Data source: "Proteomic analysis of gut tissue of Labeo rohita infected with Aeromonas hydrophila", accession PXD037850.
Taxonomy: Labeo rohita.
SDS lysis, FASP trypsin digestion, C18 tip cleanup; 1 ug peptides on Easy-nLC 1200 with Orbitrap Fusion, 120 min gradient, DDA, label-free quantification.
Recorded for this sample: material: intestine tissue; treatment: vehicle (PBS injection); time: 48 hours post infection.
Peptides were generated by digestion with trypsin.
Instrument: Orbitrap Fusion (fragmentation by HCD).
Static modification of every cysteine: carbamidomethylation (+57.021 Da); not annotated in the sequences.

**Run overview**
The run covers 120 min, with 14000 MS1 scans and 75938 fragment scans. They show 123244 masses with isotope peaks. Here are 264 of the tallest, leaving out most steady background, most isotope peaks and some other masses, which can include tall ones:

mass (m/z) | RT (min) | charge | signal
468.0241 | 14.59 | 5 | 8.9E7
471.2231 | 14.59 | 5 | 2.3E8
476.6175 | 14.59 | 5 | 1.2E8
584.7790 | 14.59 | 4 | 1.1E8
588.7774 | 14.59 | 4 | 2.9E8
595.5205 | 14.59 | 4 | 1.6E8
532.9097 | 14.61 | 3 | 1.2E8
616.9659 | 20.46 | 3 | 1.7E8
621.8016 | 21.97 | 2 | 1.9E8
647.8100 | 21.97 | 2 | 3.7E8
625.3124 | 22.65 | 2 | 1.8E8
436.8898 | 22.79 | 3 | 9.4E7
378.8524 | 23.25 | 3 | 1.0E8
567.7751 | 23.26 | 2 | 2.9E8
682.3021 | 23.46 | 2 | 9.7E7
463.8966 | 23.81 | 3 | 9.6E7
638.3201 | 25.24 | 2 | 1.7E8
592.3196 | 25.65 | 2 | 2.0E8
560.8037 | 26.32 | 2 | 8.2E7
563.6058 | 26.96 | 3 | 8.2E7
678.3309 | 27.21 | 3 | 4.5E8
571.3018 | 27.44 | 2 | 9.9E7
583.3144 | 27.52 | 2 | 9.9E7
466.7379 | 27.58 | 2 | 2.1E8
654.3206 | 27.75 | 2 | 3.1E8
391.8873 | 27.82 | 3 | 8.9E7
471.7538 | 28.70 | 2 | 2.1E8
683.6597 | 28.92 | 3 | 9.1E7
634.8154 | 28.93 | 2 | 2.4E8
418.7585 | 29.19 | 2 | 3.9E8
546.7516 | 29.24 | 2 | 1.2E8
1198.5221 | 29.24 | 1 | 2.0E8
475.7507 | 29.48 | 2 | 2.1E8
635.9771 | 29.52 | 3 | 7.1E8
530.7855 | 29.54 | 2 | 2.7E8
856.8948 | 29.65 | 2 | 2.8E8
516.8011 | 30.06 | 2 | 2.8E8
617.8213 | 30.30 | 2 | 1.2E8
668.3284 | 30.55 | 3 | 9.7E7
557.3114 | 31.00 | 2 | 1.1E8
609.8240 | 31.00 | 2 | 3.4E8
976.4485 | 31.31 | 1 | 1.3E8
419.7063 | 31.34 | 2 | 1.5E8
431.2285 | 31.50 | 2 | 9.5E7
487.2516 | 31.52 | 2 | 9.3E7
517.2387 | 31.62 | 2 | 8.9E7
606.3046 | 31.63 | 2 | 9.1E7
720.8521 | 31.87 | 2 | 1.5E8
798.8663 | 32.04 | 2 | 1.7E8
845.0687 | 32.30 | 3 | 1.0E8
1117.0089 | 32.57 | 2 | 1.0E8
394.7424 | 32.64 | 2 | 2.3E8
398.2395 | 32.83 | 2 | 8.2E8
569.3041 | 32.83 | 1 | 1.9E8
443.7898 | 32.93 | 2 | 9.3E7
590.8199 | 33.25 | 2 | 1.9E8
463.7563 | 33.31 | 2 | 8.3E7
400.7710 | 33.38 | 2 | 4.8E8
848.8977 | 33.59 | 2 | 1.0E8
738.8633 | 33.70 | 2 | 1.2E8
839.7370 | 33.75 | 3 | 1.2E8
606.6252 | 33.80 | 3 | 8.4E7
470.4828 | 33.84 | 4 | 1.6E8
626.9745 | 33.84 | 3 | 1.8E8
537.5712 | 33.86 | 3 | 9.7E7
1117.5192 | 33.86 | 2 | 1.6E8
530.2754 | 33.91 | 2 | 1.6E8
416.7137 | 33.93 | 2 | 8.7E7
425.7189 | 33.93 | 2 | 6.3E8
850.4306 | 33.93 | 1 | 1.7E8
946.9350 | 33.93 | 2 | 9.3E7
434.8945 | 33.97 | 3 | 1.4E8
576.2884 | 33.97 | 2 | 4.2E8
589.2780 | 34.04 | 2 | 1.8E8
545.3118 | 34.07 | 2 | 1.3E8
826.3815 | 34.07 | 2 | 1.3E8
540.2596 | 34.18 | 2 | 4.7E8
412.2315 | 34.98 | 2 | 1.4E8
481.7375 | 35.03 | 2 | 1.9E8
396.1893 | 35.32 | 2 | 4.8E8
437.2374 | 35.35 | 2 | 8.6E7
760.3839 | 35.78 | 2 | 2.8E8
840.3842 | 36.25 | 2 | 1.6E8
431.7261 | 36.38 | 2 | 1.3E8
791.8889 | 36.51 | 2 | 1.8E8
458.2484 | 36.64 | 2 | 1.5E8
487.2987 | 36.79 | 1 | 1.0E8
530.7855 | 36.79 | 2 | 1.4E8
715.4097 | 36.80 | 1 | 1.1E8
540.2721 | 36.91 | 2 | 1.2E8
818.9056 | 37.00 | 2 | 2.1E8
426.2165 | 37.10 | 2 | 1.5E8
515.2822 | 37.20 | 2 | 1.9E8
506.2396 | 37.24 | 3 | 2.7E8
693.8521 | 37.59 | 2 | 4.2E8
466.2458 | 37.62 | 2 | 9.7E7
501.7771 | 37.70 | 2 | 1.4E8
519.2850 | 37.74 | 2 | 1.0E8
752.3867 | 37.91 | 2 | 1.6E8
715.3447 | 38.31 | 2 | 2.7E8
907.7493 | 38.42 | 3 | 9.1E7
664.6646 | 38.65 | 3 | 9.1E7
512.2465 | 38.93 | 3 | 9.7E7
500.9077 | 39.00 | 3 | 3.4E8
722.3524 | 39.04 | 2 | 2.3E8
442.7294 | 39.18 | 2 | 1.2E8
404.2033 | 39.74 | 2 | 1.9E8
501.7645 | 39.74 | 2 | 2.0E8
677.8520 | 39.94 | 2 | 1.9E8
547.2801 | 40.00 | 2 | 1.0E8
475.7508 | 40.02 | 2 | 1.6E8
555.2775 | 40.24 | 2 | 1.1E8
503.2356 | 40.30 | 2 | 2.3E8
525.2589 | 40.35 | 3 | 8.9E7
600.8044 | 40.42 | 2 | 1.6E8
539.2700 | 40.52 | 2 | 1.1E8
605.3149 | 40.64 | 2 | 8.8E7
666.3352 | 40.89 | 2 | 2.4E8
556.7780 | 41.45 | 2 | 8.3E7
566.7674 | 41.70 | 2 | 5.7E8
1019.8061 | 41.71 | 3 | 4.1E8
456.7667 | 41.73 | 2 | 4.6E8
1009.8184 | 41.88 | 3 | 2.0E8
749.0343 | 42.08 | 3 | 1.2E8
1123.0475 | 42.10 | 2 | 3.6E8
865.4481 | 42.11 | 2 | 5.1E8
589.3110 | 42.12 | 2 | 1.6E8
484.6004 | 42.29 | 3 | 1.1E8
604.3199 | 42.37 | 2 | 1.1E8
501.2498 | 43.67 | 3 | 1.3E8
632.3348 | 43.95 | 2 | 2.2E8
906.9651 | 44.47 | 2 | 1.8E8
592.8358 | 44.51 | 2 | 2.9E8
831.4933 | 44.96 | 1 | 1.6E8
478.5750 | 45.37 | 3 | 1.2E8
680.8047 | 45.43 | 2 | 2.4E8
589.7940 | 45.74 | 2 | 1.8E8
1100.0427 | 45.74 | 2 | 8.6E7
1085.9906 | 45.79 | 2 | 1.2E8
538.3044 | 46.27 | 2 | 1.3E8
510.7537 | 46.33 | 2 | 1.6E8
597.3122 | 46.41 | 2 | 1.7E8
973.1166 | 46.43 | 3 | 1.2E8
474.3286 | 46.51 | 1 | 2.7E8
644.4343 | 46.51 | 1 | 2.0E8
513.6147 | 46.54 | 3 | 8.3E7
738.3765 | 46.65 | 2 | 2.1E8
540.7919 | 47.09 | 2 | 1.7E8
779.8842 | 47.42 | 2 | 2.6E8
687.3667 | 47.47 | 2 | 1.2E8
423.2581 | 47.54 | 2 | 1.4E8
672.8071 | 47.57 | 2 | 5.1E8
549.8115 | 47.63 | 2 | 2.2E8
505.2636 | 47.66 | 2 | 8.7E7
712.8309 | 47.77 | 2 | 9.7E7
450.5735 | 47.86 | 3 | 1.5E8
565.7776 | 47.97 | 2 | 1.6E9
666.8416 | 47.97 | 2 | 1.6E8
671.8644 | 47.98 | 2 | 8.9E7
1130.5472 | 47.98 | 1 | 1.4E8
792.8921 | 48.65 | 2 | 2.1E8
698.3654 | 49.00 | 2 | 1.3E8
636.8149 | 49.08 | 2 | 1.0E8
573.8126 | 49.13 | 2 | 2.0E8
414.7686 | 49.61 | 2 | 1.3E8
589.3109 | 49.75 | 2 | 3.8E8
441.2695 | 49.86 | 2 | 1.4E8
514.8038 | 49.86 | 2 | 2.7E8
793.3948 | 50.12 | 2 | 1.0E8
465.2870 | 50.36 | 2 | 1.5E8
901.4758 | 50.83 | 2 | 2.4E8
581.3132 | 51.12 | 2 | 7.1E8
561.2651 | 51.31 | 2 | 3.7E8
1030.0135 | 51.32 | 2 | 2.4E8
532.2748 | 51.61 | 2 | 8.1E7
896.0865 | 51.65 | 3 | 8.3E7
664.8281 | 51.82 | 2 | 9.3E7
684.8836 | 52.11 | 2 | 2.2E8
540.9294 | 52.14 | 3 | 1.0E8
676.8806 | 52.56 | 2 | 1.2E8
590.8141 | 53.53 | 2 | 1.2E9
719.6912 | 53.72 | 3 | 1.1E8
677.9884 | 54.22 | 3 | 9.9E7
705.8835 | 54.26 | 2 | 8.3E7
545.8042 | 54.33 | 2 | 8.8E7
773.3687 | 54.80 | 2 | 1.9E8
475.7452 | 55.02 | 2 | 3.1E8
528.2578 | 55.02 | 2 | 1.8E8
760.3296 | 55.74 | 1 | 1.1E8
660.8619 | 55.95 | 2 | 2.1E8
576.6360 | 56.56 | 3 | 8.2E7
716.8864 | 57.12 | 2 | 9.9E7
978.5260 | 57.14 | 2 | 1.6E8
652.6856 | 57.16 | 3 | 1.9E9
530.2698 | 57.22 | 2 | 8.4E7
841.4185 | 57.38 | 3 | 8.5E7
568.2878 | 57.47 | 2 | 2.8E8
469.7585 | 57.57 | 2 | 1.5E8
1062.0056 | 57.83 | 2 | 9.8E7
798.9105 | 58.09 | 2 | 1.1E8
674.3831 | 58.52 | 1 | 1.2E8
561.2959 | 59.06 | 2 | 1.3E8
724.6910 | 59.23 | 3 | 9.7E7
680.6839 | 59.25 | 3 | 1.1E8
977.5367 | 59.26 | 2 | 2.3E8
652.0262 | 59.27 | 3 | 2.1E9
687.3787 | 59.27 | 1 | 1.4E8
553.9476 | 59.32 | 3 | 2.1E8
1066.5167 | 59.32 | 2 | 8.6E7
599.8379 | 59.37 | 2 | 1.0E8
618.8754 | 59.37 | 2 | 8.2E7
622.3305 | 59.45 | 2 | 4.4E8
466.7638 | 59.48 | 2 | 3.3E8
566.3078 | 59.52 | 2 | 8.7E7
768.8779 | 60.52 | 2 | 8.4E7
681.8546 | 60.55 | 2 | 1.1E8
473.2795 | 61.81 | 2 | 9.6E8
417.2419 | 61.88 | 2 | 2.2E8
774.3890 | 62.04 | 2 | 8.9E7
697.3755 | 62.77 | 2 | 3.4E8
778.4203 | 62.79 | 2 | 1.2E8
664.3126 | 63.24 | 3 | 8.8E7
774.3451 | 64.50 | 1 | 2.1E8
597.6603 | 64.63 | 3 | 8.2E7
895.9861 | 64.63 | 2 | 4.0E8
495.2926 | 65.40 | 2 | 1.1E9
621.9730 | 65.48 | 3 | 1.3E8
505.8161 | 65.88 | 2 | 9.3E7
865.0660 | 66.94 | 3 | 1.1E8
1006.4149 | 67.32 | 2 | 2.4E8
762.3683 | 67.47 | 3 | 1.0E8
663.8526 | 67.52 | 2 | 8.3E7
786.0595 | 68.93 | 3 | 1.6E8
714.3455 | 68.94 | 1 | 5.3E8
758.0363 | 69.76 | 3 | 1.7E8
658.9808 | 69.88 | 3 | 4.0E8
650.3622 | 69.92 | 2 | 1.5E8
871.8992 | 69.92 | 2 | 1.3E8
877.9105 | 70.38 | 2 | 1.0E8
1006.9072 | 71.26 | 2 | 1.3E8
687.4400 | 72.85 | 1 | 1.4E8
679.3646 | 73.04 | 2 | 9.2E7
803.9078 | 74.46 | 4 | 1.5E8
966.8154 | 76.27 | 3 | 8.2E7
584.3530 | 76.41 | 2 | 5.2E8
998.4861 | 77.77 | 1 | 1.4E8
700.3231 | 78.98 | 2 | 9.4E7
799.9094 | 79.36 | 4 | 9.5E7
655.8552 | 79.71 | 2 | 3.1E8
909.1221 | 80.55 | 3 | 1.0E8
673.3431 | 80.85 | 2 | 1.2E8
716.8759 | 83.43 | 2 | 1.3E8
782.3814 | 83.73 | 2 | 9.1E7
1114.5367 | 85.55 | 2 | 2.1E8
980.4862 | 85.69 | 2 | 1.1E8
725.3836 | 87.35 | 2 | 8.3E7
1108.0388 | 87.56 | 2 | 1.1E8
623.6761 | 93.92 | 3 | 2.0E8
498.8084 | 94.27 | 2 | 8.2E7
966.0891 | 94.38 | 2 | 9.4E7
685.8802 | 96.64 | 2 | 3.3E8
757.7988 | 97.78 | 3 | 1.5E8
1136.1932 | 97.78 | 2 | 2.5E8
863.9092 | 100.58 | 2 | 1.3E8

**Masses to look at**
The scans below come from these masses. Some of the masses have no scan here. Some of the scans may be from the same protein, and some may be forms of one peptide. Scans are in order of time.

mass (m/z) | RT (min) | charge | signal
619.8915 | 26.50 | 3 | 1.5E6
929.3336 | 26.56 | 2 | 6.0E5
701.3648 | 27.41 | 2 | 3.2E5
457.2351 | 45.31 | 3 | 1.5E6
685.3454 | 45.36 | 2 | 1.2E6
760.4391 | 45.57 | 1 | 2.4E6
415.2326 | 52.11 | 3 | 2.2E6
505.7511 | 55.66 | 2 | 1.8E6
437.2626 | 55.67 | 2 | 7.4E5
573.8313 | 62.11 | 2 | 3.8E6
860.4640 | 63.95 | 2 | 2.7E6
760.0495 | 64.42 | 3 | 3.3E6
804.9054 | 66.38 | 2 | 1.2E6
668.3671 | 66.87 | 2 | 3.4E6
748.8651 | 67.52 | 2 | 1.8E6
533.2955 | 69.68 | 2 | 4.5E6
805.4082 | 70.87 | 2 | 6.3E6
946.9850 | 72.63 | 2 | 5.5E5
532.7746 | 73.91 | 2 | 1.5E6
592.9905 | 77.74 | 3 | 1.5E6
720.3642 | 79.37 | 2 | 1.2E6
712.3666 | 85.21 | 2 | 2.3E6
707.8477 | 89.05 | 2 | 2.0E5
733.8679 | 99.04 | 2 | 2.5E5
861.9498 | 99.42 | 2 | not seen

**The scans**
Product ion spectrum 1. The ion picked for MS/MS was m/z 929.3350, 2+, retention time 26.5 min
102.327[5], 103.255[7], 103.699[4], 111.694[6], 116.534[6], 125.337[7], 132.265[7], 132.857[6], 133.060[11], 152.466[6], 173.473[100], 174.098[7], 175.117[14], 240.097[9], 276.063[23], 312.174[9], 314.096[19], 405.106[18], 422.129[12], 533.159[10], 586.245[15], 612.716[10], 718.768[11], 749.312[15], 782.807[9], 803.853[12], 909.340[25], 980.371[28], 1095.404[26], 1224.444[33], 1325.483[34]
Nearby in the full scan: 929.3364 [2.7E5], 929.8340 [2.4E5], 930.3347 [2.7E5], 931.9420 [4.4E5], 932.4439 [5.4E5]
Peak assignments: [(175.117, "y1"), (276.063, "b2"), (312.174, "y2"), (405.106, "b3"), (533.159, "b4"), (586.245, "y4"), (612.716, "y9²⁺"), (718.768, "y11-NH3²⁺"), (749.312, "y5"), (782.807, "y12-H2O²⁺"), (909.340, "y6"), (980.371, "y7"), (1095.404, "y8"), (1224.444, "y9"), (1325.483, "y10")]
Putative peptide: DCEQTEDACYNCHR, 99%
Source protein: Cellular nucleic acid-binding protein (H4Q32_016173, A0ABQ8LHA1)

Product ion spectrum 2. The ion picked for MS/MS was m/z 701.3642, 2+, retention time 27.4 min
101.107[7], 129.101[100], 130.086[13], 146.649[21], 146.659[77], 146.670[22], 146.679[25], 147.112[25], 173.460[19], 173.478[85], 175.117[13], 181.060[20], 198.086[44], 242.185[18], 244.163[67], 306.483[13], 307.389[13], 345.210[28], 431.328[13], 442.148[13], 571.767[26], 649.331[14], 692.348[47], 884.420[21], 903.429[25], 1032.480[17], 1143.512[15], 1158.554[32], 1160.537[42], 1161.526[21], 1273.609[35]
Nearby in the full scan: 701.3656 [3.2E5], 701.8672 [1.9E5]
Peak assignments: [(101.107, "a1"), (129.101, "y1-H2O"), (130.086, "y1-NH3"), (147.112, "y1"), (242.185, "b2"), (244.163, "y2"), (345.210, "y3"), (571.767, "y10-H2O²⁺"), (692.348, "parent-H2O²⁺"), (903.429, "y8"), (1032.480, "y9"), (1143.512, "y10-NH3"), (1158.554, "b10"), (1160.537, "y10"), (1273.609, "y11")]
Putative peptide: KLQESNIEDTPK, 99%
Source protein: a variant or close relative of NLR family CARD domain-containing protein 3 (H4Q32_030813, A0ABQ8L5R7)

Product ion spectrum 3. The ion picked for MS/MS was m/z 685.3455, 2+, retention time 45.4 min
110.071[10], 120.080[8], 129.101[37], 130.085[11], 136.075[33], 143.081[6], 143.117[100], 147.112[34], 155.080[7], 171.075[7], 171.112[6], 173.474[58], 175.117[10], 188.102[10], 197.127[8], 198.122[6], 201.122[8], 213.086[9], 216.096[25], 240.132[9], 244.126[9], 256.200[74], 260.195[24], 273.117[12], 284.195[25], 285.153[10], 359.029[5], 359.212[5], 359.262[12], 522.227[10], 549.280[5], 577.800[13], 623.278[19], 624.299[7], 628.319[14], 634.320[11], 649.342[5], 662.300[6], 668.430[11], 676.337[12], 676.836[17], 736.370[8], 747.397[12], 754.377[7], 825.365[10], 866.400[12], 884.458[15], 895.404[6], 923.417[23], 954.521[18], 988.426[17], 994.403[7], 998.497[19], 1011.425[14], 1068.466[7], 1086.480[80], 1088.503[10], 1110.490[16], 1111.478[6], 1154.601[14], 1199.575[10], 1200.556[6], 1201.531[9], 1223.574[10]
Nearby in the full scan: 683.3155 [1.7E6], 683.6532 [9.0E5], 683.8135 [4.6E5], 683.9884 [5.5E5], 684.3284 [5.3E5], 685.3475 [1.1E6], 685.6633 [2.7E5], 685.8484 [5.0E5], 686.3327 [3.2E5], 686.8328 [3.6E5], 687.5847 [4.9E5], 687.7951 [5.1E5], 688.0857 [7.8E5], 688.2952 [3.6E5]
Peak assignments: [(110.071, "imm(H)"), (129.101, "y1-H2O"), (130.085, "y1-NH3"), (147.112, "y1"), (188.102, "a2"), (216.096, "b2"), (260.195, "y2"), (273.117, "b3"), (359.262, "y3"), (549.280, "y9²⁺"), (577.800, "y10²⁺"), (623.278, "b6"), (628.319, "y11²⁺"), (634.320, "y5"), (676.337, "parent-H2O²⁺"), (676.836, "parent-NH3²⁺"), (736.370, "b7"), (747.397, "y6"), (884.458, "y7"), (994.403, "b9-NH3"), (998.497, "y8"), (1011.425, "b9"), (1110.490, "b10"), (1154.601, "y10"), (1223.574, "b11")]
Putative peptide: NTGVNHLCDVLK, 99%
Source protein: NLR family CARD domain-containing protein 3 (H4Q32_030813, A0ABQ8L5R7)

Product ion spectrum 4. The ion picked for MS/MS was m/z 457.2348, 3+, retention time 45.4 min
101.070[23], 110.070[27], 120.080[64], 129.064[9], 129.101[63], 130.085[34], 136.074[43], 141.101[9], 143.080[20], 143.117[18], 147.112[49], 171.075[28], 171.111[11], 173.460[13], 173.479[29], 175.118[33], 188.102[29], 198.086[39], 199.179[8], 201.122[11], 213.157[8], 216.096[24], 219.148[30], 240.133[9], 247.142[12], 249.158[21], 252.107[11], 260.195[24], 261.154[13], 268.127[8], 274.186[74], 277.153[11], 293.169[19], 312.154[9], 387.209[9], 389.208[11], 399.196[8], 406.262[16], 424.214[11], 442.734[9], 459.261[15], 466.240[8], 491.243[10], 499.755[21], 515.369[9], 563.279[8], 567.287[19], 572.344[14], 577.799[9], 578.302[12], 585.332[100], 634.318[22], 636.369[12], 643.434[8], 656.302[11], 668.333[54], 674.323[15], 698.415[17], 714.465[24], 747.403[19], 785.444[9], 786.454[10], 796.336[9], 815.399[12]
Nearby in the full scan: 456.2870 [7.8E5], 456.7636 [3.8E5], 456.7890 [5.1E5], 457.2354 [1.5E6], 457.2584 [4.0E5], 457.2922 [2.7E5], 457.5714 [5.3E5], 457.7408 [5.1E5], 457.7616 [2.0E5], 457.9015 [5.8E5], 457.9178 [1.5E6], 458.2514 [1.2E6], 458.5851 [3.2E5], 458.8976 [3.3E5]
The same neutral mass as scan 3, at another charge and at about the same time. Shared peaks include scan 3's b2, y1, y2, y5, y6 and y10²⁺.
Peak assignments: [(110.070, "imm(H)"), (129.101, "y1-H2O"), (130.085, "y1-NH3"), (147.112, "y1"), (188.102, "a2"), (198.086, "b2-H2O"), (216.096, "b2"), (260.195, "y2"), (442.734, "y7²⁺"), (491.243, "y8-NH3²⁺"), (499.755, "y8²⁺"), (577.799, "y10²⁺"), (578.302, "y10²⁺ M+1"), (634.318, "y5"), (747.403, "y6")]
Putative peptide: NTGVNHLCDVLK, 99%
Source protein: NLR family CARD domain-containing protein 3 (H4Q32_030813, A0ABQ8L5R7)
Probably co-isolated: VFTTGFSR, charge 2, m/z 457.74; its peaks: y1 175.118, b2 247.142, y4 466.240, y5 567.287, y6 668.333, y7 815.399

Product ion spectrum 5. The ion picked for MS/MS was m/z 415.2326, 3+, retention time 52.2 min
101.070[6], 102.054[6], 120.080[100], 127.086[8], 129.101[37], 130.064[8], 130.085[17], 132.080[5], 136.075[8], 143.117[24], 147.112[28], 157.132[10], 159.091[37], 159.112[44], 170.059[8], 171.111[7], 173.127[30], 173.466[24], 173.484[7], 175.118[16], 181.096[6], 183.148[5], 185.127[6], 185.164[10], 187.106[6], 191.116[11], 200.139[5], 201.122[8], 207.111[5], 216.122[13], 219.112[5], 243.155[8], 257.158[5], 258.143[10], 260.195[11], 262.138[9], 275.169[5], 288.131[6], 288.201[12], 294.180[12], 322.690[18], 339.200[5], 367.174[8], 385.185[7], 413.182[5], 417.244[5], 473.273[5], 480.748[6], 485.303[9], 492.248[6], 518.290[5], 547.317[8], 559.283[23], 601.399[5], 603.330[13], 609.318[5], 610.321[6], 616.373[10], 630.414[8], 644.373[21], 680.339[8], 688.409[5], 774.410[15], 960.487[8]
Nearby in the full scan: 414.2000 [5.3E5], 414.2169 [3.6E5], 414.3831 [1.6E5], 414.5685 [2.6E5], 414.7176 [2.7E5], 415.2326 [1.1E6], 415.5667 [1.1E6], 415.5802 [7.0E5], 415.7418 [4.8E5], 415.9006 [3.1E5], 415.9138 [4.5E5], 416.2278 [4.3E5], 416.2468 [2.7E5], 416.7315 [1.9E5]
Peak assignments: [(102.054, "imm(E)"), (129.101, "y1-H2O"), (130.085, "y1-NH3"), (147.112, "y1"), (157.132, "a2"), (159.091, "imm(W)"), (185.127, "b2"), (258.143, "y2-H2O"), (480.748, "y7²⁺"), (559.283, "y4"), (774.410, "y6"), (960.487, "y7")]
Putative peptide: IAVWSKPWEK, 99%
Source protein: Cystatin (H4Q32_009394, A0ABQ8M6X5)

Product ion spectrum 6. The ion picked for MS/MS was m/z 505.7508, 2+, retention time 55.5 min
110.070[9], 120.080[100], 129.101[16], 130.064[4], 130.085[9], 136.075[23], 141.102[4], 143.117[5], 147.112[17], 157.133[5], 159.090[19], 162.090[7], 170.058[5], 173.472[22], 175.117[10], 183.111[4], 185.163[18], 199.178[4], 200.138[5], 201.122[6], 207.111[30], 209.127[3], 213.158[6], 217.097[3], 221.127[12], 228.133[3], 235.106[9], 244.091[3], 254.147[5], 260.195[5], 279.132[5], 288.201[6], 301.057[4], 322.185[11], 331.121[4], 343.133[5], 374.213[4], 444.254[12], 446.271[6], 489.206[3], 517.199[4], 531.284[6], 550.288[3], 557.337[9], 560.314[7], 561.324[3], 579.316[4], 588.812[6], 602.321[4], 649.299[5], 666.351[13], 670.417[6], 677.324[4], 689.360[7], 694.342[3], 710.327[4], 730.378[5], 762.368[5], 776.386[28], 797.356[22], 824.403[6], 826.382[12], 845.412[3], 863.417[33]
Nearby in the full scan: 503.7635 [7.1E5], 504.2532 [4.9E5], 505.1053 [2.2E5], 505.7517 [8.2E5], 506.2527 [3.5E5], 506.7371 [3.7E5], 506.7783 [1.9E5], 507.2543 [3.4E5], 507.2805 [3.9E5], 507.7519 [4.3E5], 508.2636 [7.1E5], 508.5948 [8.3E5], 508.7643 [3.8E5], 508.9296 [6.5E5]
Peak assignments: [(120.080, "imm(F)"), (129.101, "y1-H2O"), (130.085, "y1-NH3"), (147.112, "y1"), (159.090, "imm(W)"), (207.111, "a2"), (217.097, "b2-H2O"), (235.106, "b2"), (244.091, "EN internal"), (260.195, "y2"), (331.121, "SEN internal"), (446.271, "y3"), (517.199, "SENW internal"), (560.314, "y4"), (689.360, "y5"), (776.386, "y6"), (845.412, "y7-H2O"), (863.417, "y7")]
Putative peptide: FSSENWLK, 99%
Source protein: Putative protein-lysine deacylase ABHD14B (ROHU_034372, A0A498L5N4)

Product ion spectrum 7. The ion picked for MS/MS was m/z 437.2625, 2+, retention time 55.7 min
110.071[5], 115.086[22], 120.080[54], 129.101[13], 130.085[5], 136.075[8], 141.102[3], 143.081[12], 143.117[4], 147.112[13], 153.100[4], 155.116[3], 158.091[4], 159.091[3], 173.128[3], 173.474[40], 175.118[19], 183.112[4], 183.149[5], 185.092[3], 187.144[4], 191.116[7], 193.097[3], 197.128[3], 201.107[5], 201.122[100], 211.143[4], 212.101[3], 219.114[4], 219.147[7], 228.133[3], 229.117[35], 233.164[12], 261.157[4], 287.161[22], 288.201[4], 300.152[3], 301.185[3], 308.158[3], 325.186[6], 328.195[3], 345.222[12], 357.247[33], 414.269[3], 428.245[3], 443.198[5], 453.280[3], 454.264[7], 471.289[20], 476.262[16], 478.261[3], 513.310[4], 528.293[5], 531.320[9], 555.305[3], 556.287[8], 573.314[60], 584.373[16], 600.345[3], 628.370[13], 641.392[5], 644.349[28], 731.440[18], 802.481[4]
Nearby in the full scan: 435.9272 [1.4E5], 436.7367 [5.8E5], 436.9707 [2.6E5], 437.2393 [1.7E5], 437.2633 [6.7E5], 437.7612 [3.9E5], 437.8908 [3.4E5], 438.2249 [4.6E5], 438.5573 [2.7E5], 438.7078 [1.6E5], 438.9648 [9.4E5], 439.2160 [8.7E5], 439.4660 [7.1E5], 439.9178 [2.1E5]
Peak assignments: [(115.086, "a2"), (120.080, "imm(F)"), (129.101, "y1-H2O"), (130.085, "y1-NH3"), (143.081, "b2"), (147.112, "y1"), (325.186, "INP internal"), (357.247, "y3"), (453.280, "y4-H2O"), (454.264, "y4-NH3"), (471.289, "y4"), (584.373, "y5"), (731.440, "y6"), (802.481, "y7")]
Putative peptide: AAFINPLK, 99%
Source protein: Acyl-coenzyme A thioesterase 9, mitochondrial (H4Q32_020165, A0ABQ8LE30)
Probably co-isolated: DLAPMGIR, charge 2, m/z 436.74; its peaks: y1 175.118, b2 229.117, y2 288.201, b3 300.152, y3 345.222, y4 476.262, y5 573.314, y6 644.349

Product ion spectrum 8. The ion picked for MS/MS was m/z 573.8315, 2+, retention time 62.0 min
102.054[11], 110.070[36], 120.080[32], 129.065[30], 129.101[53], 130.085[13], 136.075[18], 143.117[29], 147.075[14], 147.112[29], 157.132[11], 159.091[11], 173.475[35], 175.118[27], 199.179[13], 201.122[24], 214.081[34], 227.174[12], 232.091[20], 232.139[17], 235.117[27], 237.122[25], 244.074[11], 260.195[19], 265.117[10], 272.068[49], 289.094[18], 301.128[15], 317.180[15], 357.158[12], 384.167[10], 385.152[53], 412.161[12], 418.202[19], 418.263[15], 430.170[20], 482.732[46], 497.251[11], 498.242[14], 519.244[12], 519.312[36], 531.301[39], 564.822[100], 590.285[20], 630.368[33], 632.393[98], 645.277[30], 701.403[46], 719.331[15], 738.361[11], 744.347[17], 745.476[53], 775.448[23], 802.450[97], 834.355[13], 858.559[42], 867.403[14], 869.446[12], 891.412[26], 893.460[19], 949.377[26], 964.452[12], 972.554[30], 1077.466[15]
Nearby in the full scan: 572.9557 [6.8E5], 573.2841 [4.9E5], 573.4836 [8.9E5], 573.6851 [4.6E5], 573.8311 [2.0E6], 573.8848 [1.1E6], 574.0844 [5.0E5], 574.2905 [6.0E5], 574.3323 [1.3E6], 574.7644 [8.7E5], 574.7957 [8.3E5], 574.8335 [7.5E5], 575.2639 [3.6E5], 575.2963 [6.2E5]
Peak assignments: [(129.101, "y1-H2O"), (130.085, "y1-NH3"), (147.112, "y1"), (260.195, "y2"), (272.068, "b2-NH3"), (289.094, "b2"), (384.167, "b3-H2O"), (385.152, "b3-NH3"), (418.263, "y4"), (497.251, "b4-H2O"), (519.312, "y5"), (564.822, "parent-H2O²⁺"), (632.393, "y6"), (745.476, "y7"), (858.559, "y8"), (869.446, "b8-H2O")]
Putative peptide: QCLILTSALK, 99%
Source protein: NLR family CARD domain-containing protein 3 (H4Q32_030813, A0ABQ8L5R7)
Probably co-isolated: VEYHIVDGDPHNLLAIKDDEATGEGR, charge 5, m/z 573.48; its peaks: y1 175.118, y2 232.139, y4 418.202, y6 590.285, y7 719.331, y8 834.355, y9 949.377, y10 1077.466

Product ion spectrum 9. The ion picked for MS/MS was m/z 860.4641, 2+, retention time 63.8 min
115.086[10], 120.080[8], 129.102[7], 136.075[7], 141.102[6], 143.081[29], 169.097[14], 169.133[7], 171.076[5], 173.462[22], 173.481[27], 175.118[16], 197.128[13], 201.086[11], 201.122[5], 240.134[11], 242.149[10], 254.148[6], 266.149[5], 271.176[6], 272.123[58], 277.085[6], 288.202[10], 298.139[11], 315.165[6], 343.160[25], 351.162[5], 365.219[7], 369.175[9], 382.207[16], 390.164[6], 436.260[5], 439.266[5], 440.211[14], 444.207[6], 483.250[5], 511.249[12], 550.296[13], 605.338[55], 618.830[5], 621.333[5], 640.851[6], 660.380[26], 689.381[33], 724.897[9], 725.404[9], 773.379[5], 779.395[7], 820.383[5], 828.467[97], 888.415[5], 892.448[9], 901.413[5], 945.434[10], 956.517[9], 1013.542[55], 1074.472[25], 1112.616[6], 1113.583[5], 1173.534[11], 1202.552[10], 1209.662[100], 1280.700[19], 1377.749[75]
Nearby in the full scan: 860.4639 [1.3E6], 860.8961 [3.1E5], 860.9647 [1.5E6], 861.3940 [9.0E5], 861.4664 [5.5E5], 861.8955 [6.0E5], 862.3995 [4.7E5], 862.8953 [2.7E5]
Peak assignments: [(115.086, "a2"), (120.080, "imm(F)"), (141.102, "AP-CO internal"), (143.081, "b2"), (169.097, "AP internal"), (169.133, "PV-CO internal"), (175.118, "y1"), (197.128, "PV internal"), (201.086, "AE internal"), (240.134, "APA internal"), (254.148, "PVG internal"), (266.149, "PAP internal"), (271.176, "y2-NH3"), (272.123, "b3"), (288.202, "y2"), (298.139, "EAP internal"), (315.165, "a4"), (343.160, "b4"), (365.219, "PAPV internal"), (369.175, "AEAP internal"), (382.207, "PVGQ internal"), (440.211, "b5"), (483.250, "a6"), (511.249, "b6"), (550.296, "PAPVGQ internal"), (605.338, "y12²⁺"), (640.851, "y13²⁺"), (660.380, "y6"), (689.381, "y14²⁺"), (724.897, "y15²⁺"), (725.404, "y15²⁺ M+1"), (828.467, "y8"), (892.448, "b10"), (956.517, "y9"), (1013.542, "y10"), (1112.616, "y11"), (1209.662, "y12"), (1280.700, "y13"), (1377.749, "y14")]
Putative peptide: AAEAPAPVGQPAPGAFLR, 99%
Source protein: Putative protein-lysine deacylase ABHD14B (ROHU_034372, A0A498L5N4)

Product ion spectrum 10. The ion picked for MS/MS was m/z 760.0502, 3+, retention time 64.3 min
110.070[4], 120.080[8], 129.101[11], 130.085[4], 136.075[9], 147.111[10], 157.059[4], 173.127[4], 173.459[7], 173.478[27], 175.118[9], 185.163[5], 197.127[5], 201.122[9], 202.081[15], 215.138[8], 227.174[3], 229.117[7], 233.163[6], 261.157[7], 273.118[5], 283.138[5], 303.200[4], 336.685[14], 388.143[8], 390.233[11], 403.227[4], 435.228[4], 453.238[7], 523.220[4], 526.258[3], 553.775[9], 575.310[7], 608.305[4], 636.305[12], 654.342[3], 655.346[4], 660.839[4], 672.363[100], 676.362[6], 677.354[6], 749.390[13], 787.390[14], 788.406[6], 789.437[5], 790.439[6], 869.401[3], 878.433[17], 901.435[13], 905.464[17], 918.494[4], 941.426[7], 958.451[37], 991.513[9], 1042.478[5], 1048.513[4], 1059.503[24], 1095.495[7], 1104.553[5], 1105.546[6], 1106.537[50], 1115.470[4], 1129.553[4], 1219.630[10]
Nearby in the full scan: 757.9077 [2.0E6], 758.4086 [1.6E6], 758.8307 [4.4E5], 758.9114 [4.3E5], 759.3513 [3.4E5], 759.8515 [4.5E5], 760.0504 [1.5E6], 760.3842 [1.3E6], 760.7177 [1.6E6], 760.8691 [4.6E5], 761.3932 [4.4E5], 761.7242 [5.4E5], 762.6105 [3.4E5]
Peak assignments: [(110.070, "imm(H)"), (129.101, "y1-H2O"), (130.085, "y1-NH3"), (147.111, "y1"), (197.127, "LT-H2O internal"), (201.122, "LD-CO internal"), (202.081, "b2"), (215.138, "LT internal"), (227.174, "LI internal"), (229.117, "LD internal"), (273.118, "TGN internal"), (283.138, "PGQ internal"), (303.200, "y3"), (336.685, "y7²⁺"), (388.143, "TGND internal"), (390.233, "y4"), (523.220, "b5"), (526.258, "PGQSGV internal"), (553.775, "b10²⁺"), (575.310, "y6"), (636.305, "b6"), (660.839, "b12²⁺"), (672.363, "y7"), (677.354, "PSHLIE internal"), (749.390, "b7"), (787.390, "y8"), (878.433, "b8"), (901.435, "y9"), (941.426, "y10-NH3"), (958.451, "y10"), (991.513, "b9"), (1042.478, "y11-NH3"), (1059.503, "y11"), (1106.537, "b10"), (1219.630, "b11")]
Putative peptide: SNPSHLIELDLTGNDPGQSGVK, 99%
Source protein: a variant or close relative of NLR family CARD domain-containing protein 3 (H4Q32_030813, A0ABQ8L5R7)

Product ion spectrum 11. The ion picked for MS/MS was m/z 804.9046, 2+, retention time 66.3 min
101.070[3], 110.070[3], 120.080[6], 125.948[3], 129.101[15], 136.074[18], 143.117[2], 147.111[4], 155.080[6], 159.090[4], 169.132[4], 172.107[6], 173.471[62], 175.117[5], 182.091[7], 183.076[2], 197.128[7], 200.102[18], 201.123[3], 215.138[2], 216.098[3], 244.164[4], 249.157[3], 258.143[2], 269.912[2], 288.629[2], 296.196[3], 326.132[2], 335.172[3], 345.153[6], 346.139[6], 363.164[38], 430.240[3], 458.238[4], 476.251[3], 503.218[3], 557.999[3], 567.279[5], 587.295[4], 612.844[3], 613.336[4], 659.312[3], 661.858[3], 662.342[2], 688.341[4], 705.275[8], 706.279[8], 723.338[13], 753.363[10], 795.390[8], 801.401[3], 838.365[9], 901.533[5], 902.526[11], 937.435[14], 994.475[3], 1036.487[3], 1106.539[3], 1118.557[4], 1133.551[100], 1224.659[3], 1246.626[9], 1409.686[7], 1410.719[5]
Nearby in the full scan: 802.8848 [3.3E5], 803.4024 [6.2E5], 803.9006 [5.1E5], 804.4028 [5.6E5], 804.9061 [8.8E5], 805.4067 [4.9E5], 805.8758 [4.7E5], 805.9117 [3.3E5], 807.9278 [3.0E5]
Peak assignments: [(101.070, "a2"), (120.080, "imm(F)"), (129.101, "y1-H2O"), (147.111, "y1"), (159.090, "imm(W)"), (345.153, "b4-H2O"), (363.164, "b4"), (458.238, "b5-H2O"), (476.251, "b5"), (567.279, "b10²⁺"), (723.338, "b13-NH3²⁺"), (1133.551, "b10"), (1246.626, "y10")]
Putative peptide: GAFSLSIRDWDDVK, 85%
Source protein: a variant or close relative of Tyrosine-protein kinase (H4Q32_004186, A0ABQ8MXU5)

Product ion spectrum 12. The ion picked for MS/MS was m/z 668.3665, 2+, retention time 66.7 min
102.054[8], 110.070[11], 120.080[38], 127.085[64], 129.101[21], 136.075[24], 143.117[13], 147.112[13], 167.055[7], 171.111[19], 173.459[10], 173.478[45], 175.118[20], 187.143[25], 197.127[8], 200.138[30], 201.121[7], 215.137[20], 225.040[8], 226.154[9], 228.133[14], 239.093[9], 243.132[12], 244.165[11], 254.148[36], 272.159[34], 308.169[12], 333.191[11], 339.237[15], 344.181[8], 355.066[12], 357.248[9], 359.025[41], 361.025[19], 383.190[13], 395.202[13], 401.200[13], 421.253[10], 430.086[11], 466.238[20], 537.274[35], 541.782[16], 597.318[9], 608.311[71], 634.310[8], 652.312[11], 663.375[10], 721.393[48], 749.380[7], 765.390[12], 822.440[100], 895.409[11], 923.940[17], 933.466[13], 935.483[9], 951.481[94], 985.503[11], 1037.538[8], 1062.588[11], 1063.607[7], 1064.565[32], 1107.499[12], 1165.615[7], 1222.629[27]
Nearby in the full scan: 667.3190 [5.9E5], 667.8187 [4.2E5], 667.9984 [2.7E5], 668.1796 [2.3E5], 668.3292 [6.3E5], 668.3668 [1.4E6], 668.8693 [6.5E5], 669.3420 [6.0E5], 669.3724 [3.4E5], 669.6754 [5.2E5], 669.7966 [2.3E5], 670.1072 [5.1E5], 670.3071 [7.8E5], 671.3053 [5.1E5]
Peak assignments: [(102.054, "imm(E)"), (136.075, "imm(Y)"), (143.117, "a2"), (171.111, "b2"), (175.118, "y1"), (187.143, "TL-CO internal"), (197.127, "TL-H2O internal"), (215.137, "TL internal"), (243.132, "LE internal"), (244.165, "a3"), (254.148, "b3-H2O"), (272.159, "b3"), (344.181, "TLE internal"), (395.202, "y3"), (401.200, "GTLE internal"), (466.238, "y4"), (537.274, "y5"), (597.318, "b6-H2O"), (608.311, "y6"), (721.393, "y7"), (822.440, "y8"), (933.466, "y9-H2O"), (951.481, "y9"), (1064.565, "y10"), (1165.615, "y11"), (1222.629, "y12")]
Putative peptide: IGTLETLAAAGYR, 99%
Source protein: Putative protein-lysine deacylase ABHD14B (ROHU_034372, A0A498L5N4)

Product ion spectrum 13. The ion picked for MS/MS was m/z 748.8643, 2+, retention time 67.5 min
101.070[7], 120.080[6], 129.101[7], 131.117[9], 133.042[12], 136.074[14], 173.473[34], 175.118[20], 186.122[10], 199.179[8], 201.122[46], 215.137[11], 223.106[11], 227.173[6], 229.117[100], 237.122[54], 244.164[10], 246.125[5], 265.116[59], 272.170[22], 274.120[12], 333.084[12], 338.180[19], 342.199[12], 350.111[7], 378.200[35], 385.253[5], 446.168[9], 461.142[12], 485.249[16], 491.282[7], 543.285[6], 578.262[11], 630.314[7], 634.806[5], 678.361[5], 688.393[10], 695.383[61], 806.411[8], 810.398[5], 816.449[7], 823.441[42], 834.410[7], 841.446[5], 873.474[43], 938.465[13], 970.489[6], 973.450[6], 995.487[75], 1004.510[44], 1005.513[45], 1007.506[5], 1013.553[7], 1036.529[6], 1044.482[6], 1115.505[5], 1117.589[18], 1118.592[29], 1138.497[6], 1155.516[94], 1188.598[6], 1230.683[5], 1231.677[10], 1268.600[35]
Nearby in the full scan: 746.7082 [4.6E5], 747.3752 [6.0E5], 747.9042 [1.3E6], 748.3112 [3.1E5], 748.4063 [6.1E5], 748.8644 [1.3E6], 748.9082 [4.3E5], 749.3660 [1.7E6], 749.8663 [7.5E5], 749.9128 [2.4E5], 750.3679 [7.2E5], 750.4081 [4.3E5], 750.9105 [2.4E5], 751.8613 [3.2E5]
Peak assignments: [(101.070, "imm(Q)"), (120.080, "imm(F)"), (133.042, "imm(C(cam))"), (136.074, "imm(Y)"), (175.118, "y1"), (201.122, "a2"), (229.117, "b2"), (246.125, "IC-CO internal"), (274.120, "IC internal"), (333.084, "CGD internal"), (338.180, "y2"), (342.199, "b3"), (446.168, "ICGD internal"), (461.142, "CGDQ internal"), (485.249, "y3"), (578.262, "y9²⁺"), (634.806, "y10²⁺"), (678.361, "y5-NH3"), (695.383, "y5"), (806.411, "y6-NH3"), (823.441, "y6"), (938.465, "y7"), (995.487, "y8"), (1138.497, "y9-NH3"), (1155.516, "y9"), (1268.600, "y10")]
Putative peptide: VEICGDQPLFYR, 99%
Source protein: Putative protein-lysine deacylase ABHD14B (ROHU_034372, A0A498L5N4)

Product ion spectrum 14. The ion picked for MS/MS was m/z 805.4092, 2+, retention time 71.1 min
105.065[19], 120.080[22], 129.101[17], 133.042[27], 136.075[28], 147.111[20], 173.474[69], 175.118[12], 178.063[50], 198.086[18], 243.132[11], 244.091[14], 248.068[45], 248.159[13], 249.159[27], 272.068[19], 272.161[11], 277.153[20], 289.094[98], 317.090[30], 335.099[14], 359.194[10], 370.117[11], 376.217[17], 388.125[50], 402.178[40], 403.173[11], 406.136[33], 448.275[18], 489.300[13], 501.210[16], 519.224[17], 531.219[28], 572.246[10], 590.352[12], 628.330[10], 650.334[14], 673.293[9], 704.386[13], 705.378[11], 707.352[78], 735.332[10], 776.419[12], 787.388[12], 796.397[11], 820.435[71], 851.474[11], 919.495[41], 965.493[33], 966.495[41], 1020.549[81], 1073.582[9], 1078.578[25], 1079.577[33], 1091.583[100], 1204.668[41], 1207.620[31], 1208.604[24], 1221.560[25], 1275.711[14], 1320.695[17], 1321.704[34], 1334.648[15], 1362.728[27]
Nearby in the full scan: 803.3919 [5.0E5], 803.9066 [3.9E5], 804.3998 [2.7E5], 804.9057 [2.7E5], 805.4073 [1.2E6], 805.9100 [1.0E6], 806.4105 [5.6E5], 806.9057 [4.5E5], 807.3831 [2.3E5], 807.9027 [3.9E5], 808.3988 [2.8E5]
Peak assignments: [(129.101, "y1-H2O"), (133.042, "imm(C(cam))"), (147.111, "y1"), (248.068, "b2"), (272.161, "SAL internal"), (317.090, "b3-H2O"), (335.099, "b3"), (388.125, "b4-H2O"), (406.136, "b4"), (448.275, "y4"), (501.210, "b5-H2O"), (519.224, "b5"), (572.246, "b6-H2O"), (650.334, "y6"), (673.293, "b7-H2O"), (707.352, "y7"), (796.397, "parent-H2O²⁺"), (820.435, "y8"), (919.495, "y9"), (1020.549, "y10"), (1073.582, "y11-H2O"), (1091.583, "y11"), (1204.668, "y12"), (1275.711, "y13"), (1362.728, "y14")]
Putative peptide: SCSALATVLGSDTSLK, 99%
Source protein: a variant or close relative of NLR family CARD domain-containing protein 3 (H4Q32_030813, A0ABQ8L5R7)
Probably co-isolated: CQLEINFNTLQTK, charge 2, m/z 804.91; its peaks: y2 248.159, b2 289.094, y3 376.217, b3 402.178, y4 489.300, b4 531.219, y6 704.386, y8 965.493, y9 1078.578, y10 1207.620

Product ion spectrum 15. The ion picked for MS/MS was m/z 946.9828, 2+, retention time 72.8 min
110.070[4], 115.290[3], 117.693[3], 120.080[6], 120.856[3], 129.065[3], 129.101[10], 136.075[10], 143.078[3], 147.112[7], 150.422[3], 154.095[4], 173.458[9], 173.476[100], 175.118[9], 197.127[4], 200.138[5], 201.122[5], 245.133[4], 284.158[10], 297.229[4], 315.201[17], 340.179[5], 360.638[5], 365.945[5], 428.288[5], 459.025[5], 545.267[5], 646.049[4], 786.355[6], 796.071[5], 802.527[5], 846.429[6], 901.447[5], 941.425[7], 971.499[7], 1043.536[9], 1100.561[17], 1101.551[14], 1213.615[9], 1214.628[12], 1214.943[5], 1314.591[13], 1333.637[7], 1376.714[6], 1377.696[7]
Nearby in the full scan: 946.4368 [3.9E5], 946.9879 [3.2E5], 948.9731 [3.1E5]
Peak assignments: [(129.101, "y1-H2O"), (136.075, "imm(Y)"), (147.112, "y1"), (200.138, "y2-H2O"), (201.122, "y2-NH3"), (284.158, "b3-H2O"), (315.201, "y3"), (428.288, "y4"), (846.429, "b8-H2O"), (901.447, "y8"), (1100.561, "y10"), (1376.714, "y12")]
Putative peptide: TSLSQYLAQSQEELPAK, 90%
Source protein: Acyl-coenzyme A thioesterase 9, mitochondrial (H4Q32_020165, A0ABQ8LE30)

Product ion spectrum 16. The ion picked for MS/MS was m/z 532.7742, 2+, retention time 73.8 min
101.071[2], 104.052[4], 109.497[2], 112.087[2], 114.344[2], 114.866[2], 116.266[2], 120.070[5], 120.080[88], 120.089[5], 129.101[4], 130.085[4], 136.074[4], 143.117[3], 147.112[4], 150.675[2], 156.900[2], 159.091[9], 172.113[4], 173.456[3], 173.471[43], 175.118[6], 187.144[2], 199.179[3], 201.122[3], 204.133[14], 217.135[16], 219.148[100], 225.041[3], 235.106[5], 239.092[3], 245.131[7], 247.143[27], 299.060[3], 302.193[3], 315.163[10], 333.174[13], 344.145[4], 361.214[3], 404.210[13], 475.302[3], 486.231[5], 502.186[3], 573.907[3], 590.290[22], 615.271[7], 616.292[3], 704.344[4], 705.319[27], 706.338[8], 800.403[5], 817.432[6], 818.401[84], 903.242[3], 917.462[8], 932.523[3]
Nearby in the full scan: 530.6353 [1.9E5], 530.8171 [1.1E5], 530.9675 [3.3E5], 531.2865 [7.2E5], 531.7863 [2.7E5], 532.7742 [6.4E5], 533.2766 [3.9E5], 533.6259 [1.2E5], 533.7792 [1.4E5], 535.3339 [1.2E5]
Peak assignments: [(120.080, "imm(F)"), (129.101, "y1-H2O"), (130.085, "y1-NH3"), (147.112, "y1"), (159.091, "imm(W)"), (204.133, "y2"), (219.148, "a2"), (247.143, "b2"), (315.163, "y3-H2O"), (333.174, "y3"), (404.210, "y4"), (486.231, "LDWA internal"), (590.290, "y5"), (705.319, "y6"), (818.401, "y7"), (917.462, "y8")]
Putative peptide: FVLDWAEGK, 99%
Source protein: NLR family CARD domain-containing protein 3 (H4Q32_030813, A0ABQ8L5R7)

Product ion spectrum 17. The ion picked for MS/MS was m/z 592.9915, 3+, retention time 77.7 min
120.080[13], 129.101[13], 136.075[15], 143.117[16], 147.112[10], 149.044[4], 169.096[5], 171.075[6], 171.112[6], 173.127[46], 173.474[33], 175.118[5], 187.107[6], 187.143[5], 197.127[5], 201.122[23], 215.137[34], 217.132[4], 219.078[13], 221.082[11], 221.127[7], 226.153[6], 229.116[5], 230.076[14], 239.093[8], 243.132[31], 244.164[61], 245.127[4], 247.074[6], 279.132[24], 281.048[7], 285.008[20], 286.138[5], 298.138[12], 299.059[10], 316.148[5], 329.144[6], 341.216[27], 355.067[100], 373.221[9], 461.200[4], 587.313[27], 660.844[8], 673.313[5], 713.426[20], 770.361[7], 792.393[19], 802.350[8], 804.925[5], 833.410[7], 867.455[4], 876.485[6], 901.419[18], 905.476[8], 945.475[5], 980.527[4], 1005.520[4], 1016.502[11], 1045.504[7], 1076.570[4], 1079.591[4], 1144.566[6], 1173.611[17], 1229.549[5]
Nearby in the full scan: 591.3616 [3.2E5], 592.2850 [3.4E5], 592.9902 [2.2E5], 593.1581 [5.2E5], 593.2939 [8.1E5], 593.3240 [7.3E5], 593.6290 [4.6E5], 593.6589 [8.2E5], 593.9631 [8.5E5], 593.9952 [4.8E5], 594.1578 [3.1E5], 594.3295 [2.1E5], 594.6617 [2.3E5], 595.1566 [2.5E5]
Peak assignments: [(120.080, "imm(F)"), (129.101, "y1-H2O"), (136.075, "imm(Y)"), (147.112, "y1"), (171.112, "y3²⁺"), (215.137, "a2"), (226.153, "y2-H2O"), (243.132, "b2"), (244.164, "y2"), (298.138, "PAE internal"), (341.216, "y3"), (373.221, "PFK internal"), (461.200, "PAEY internal"), (587.313, "y10²⁺"), (660.844, "y11²⁺"), (713.426, "y6"), (876.485, "y7"), (1076.570, "y9"), (1173.611, "y10")]
Putative peptide: IEITFPAEYPFKPPK, 99%
Source protein: Ubiquitin-conjugating enzyme E2 L3 (H4Q32_025950, A0ABQ8MBG8)

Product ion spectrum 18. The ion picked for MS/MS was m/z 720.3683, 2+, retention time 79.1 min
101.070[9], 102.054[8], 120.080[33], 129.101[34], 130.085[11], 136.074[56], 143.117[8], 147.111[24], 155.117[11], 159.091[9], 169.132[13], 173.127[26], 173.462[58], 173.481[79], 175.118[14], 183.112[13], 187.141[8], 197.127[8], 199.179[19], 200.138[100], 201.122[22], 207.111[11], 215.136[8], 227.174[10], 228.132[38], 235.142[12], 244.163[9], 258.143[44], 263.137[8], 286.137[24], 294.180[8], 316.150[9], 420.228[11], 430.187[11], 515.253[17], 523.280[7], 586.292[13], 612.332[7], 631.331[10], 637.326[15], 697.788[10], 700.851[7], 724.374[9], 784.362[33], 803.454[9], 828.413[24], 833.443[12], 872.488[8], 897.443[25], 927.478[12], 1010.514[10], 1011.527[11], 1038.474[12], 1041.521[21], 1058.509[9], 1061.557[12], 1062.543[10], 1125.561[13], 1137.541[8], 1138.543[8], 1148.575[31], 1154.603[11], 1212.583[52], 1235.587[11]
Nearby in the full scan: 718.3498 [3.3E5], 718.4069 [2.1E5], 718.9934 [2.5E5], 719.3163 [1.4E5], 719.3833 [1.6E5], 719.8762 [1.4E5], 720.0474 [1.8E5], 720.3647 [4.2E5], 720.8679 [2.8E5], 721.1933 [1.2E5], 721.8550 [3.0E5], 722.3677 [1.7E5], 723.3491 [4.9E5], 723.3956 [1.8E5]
Peak assignments: [(101.070, "imm(Q)"), (120.080, "imm(F)"), (129.101, "y1-H2O"), (130.085, "y1-NH3"), (147.111, "y1"), (200.138, "a2"), (228.132, "b2"), (294.180, "y2"), (316.150, "LSD internal"), (430.187, "b4"), (523.280, "y4"), (637.326, "y5"), (784.362, "y6"), (833.443, "y7-CH4SO"), (897.443, "y7"), (1010.514, "y8"), (1061.557, "y9-CH4SO"), (1125.561, "y9"), (1212.583, "y10")]
Putative peptide: NLSDLLM[Oxidation]NTQFK, 90%
Source protein: NLR family CARD domain-containing protein 3 (H4Q32_030813, A0ABQ8L5R7)

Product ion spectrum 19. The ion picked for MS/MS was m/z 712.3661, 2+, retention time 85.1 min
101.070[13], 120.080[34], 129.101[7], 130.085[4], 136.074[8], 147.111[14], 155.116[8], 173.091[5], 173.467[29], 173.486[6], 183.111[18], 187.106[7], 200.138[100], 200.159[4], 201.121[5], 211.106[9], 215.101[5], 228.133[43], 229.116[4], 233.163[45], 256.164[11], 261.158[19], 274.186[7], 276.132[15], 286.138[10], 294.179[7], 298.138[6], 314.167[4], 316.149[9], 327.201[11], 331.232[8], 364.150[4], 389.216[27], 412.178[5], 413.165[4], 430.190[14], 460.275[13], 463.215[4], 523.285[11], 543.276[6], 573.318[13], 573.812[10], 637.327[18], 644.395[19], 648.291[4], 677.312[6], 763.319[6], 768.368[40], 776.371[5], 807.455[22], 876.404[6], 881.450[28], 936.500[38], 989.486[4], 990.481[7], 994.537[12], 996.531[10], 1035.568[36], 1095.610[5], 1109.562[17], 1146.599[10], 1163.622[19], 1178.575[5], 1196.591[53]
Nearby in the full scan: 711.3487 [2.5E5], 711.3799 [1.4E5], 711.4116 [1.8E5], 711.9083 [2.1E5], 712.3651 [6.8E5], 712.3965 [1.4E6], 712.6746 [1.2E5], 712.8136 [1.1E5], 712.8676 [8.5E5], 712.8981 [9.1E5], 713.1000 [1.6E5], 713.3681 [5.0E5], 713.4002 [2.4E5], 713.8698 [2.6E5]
Relative to scan 18, this peptide measures about 16.00 Da lighter. Recurring here: that scan's b2, b4, y1, y2, y4 and y5. Shifted by that mass: scan 18's y6 to 768.368, y7 to 881.450, y9 to 1109.562, y10 to 1196.591.
Peak assignments: [(101.070, "imm(Q)"), (120.080, "imm(F)"), (129.101, "y1-H2O"), (130.085, "y1-NH3"), (147.111, "y1"), (183.111, "LS-H2O internal"), (200.138, "a2"), (201.121, "LS internal"), (211.106, "b2-NH3"), (228.133, "b2"), (229.116, "DL internal"), (276.132, "QF internal"), (294.179, "y2"), (298.138, "b3-NH3"), (316.149, "LSD internal"), (412.178, "b4-H2O"), (413.165, "b4-NH3"), (430.190, "b4"), (523.285, "y4"), (543.276, "b5"), (637.327, "y5"), (768.368, "y6"), (881.450, "y7"), (994.537, "y8"), (1109.562, "y9"), (1178.575, "y10-H2O"), (1196.591, "y10")]
Putative peptide: NLSDLLMNTQFK, 99%
Source protein: NLR family CARD domain-containing protein 3 (H4Q32_030813, A0ABQ8L5R7)
Probably co-isolated: DVAFLIDGSDDVR, charge 2, m/z 711.35; its peaks: b2 215.101, y2 274.186, b3 286.138, y6 648.291, y7 763.319, y8 876.404, y9 989.486

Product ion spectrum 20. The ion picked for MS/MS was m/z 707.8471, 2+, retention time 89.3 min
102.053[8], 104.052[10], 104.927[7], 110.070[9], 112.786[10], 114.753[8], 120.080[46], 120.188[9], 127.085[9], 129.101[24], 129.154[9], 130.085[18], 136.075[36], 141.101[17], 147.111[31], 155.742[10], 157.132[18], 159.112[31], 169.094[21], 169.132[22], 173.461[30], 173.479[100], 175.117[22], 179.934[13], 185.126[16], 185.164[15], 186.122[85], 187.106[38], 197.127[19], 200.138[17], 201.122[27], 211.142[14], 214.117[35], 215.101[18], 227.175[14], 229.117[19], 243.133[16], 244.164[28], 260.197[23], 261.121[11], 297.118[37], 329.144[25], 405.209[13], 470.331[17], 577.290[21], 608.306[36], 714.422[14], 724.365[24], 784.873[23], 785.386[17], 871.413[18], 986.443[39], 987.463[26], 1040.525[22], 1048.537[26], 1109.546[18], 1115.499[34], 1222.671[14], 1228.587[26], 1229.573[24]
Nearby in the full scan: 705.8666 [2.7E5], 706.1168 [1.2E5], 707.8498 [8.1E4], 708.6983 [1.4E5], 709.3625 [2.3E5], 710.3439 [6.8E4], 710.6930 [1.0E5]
Peak assignments: [(102.053, "imm(E)"), (120.080, "imm(F)"), (159.112, "a2"), (169.094, "b2-H2O"), (175.117, "y1"), (187.106, "b2"), (405.209, "y3"), (577.290, "y5"), (724.365, "y6"), (986.443, "y8"), (1115.499, "y9"), (1228.587, "y10")]
Putative peptide: SVLEDFFTATER, 99%
Source protein: a variant or close relative of Tyrosine-protein kinase (H4Q32_004186, A0ABQ8MXU5)

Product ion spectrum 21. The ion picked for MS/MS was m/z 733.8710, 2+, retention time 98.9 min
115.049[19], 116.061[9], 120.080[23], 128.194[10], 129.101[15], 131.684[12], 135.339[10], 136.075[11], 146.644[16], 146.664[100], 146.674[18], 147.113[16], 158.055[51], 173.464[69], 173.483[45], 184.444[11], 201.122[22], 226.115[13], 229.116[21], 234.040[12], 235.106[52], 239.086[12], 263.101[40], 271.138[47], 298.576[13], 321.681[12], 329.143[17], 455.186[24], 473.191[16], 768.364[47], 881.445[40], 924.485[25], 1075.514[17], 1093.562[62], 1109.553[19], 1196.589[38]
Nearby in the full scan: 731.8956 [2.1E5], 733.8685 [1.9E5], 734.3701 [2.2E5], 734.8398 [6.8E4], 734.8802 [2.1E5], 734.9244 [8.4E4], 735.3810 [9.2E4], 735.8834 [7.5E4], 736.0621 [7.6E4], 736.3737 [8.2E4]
Against scan 19, the neutral mass is about 43.01 Da heavier. Recurring here: scan 19's y1, y6, y7, y9 and y10. Shifted by that mass: scan 19's b2 to 271.138, b4 to 473.191.
Peak assignments: [(120.080, "imm(F)"), (129.101, "y1-H2O"), (147.113, "y1"), (158.055, "b1"), (271.138, "b2"), (455.186, "b4-H2O"), (473.191, "b4"), (768.364, "y6"), (881.445, "y7"), (1109.553, "y9"), (1196.589, "y10")]
Putative peptide: [Carbamyl]-NLSDLLMNTQFK, 85%
Source protein: NLR family CARD domain-containing protein 3 (H4Q32_030813, A0ABQ8L5R7)

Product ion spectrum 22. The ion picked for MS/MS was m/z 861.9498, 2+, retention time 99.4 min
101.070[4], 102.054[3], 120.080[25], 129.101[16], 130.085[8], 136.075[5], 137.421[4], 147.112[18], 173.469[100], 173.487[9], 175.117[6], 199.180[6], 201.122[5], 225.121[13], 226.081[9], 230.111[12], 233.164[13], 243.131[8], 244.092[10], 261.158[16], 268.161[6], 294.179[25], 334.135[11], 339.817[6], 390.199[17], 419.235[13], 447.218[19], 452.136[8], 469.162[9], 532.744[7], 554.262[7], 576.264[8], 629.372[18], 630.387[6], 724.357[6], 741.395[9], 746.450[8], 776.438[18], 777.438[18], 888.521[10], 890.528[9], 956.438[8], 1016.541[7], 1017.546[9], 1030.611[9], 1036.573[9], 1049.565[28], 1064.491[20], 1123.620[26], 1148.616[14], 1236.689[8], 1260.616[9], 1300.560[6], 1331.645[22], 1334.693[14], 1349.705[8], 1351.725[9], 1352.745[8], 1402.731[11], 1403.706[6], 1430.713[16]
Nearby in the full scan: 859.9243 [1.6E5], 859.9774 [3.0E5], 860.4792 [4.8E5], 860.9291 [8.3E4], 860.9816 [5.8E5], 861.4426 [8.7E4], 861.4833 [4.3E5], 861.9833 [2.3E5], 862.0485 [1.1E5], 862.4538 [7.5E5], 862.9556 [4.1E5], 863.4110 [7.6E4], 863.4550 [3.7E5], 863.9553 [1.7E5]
Peak assignments: [(101.070, "imm(Q)"), (102.054, "a1"), (120.080, "imm(F)"), (175.117, "y1"), (226.081, "b2-H2O"), (244.092, "b2"), (419.235, "y3"), (469.162, "b4-H2O"), (629.372, "y5"), (776.438, "y6"), (1123.620, "y9"), (1236.689, "y10"), (1334.693, "y11-NH3"), (1351.725, "y11")]
Putative peptide: ENQDISFIFPLPFR, 99%
Source protein: NLR family CARD domain-containing protein 3 (H4Q32_030813, A0ABQ8L5R7)

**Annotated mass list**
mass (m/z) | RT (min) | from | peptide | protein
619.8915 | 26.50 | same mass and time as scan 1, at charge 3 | DCEQTEDACYNCHR | Cellular nucleic acid-binding protein (A0ABQ8LHA1)
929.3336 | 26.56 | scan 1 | DCEQTEDACYNCHR | Cellular nucleic acid-binding protein (A0ABQ8LHA1)
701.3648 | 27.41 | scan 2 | KLQESNIEDTPK | a variant or close relative of NLR family CARD domain-containing protein 3 (A0ABQ8L5R7)
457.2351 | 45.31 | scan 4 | NTGVNHLCDVLK | NLR family CARD domain-containing protein 3 (A0ABQ8L5R7)
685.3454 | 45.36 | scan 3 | NTGVNHLCDVLK | NLR family CARD domain-containing protein 3 (A0ABQ8L5R7)
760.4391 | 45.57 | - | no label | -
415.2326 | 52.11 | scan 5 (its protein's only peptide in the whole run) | IAVWSKPWEK | Cystatin (A0ABQ8M6X5) (rests on one peptide)
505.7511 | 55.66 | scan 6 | FSSENWLK | Putative protein-lysine deacylase ABHD14B (A0A498L5N4)
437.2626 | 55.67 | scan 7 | AAFINPLK | Acyl-coenzyme A thioesterase 9, mitochondrial (A0ABQ8LE30)
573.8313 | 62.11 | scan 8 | QCLILTSALK | NLR family CARD domain-containing protein 3 (A0ABQ8L5R7)
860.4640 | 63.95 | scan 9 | AAEAPAPVGQPAPGAFLR | Putative protein-lysine deacylase ABHD14B (A0A498L5N4)
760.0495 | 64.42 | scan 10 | SNPSHLIELDLTGNDPGQSGVK | a variant or close relative of NLR family CARD domain-containing protein 3 (A0ABQ8L5R7)
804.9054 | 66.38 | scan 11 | GAFSLSIRDWDDVK | a variant or close relative of Tyrosine-protein kinase (A0ABQ8MXU5)
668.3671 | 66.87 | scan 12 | IGTLETLAAAGYR | Putative protein-lysine deacylase ABHD14B (A0A498L5N4)
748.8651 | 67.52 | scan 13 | VEICGDQPLFYR | Putative protein-lysine deacylase ABHD14B (A0A498L5N4)
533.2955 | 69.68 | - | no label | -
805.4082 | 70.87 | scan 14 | SCSALATVLGSDTSLK | a variant or close relative of NLR family CARD domain-containing protein 3 (A0ABQ8L5R7)
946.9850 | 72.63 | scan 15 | TSLSQYLAQSQEELPAK | Acyl-coenzyme A thioesterase 9, mitochondrial (A0ABQ8LE30)
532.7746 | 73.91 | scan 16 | FVLDWAEGK | NLR family CARD domain-containing protein 3 (A0ABQ8L5R7)
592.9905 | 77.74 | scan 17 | IEITFPAEYPFKPPK | Ubiquitin-conjugating enzyme E2 L3 (A0ABQ8MBG8)
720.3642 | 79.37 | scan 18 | NLSDLLM[Oxidation]NTQFK | NLR family CARD domain-containing protein 3 (A0ABQ8L5R7)
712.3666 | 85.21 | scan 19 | NLSDLLMNTQFK | NLR family CARD domain-containing protein 3 (A0ABQ8L5R7)
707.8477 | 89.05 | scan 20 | SVLEDFFTATER | a variant or close relative of Tyrosine-protein kinase (A0ABQ8MXU5)
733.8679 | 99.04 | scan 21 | [Carbamyl]-NLSDLLMNTQFK | NLR family CARD domain-containing protein 3 (A0ABQ8L5R7)
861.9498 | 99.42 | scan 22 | ENQDISFIFPLPFR | NLR family CARD domain-containing protein 3 (A0ABQ8L5R7)

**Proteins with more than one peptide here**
- Scans 2, 3, 4, 8, 10, 14, 16, 18, 19, 21 and 22: 8 peptides of NLR family CARD domain-containing protein 3 (H4Q32_030813, A0ABQ8L5R7) or of its close relatives.
- Scans 6, 9, 12 and 13: 4 peptides of Putative protein-lysine deacylase ABHD14B (ROHU_034372, A0A498L5N4). These scans cover residues 13-24, 45-65 and 79-96 of its 212 residues.
- Scans 7 and 15: 2 peptides of Acyl-coenzyme A thioesterase 9, mitochondrial (H4Q32_020165, A0ABQ8LE30). These scans cover residues 60-76 and 192-199 of its 799 residues.
- Scans 11 and 20: 2 peptides of Tyrosine-protein kinase (H4Q32_004186, A0ABQ8MXU5) or of its close relatives.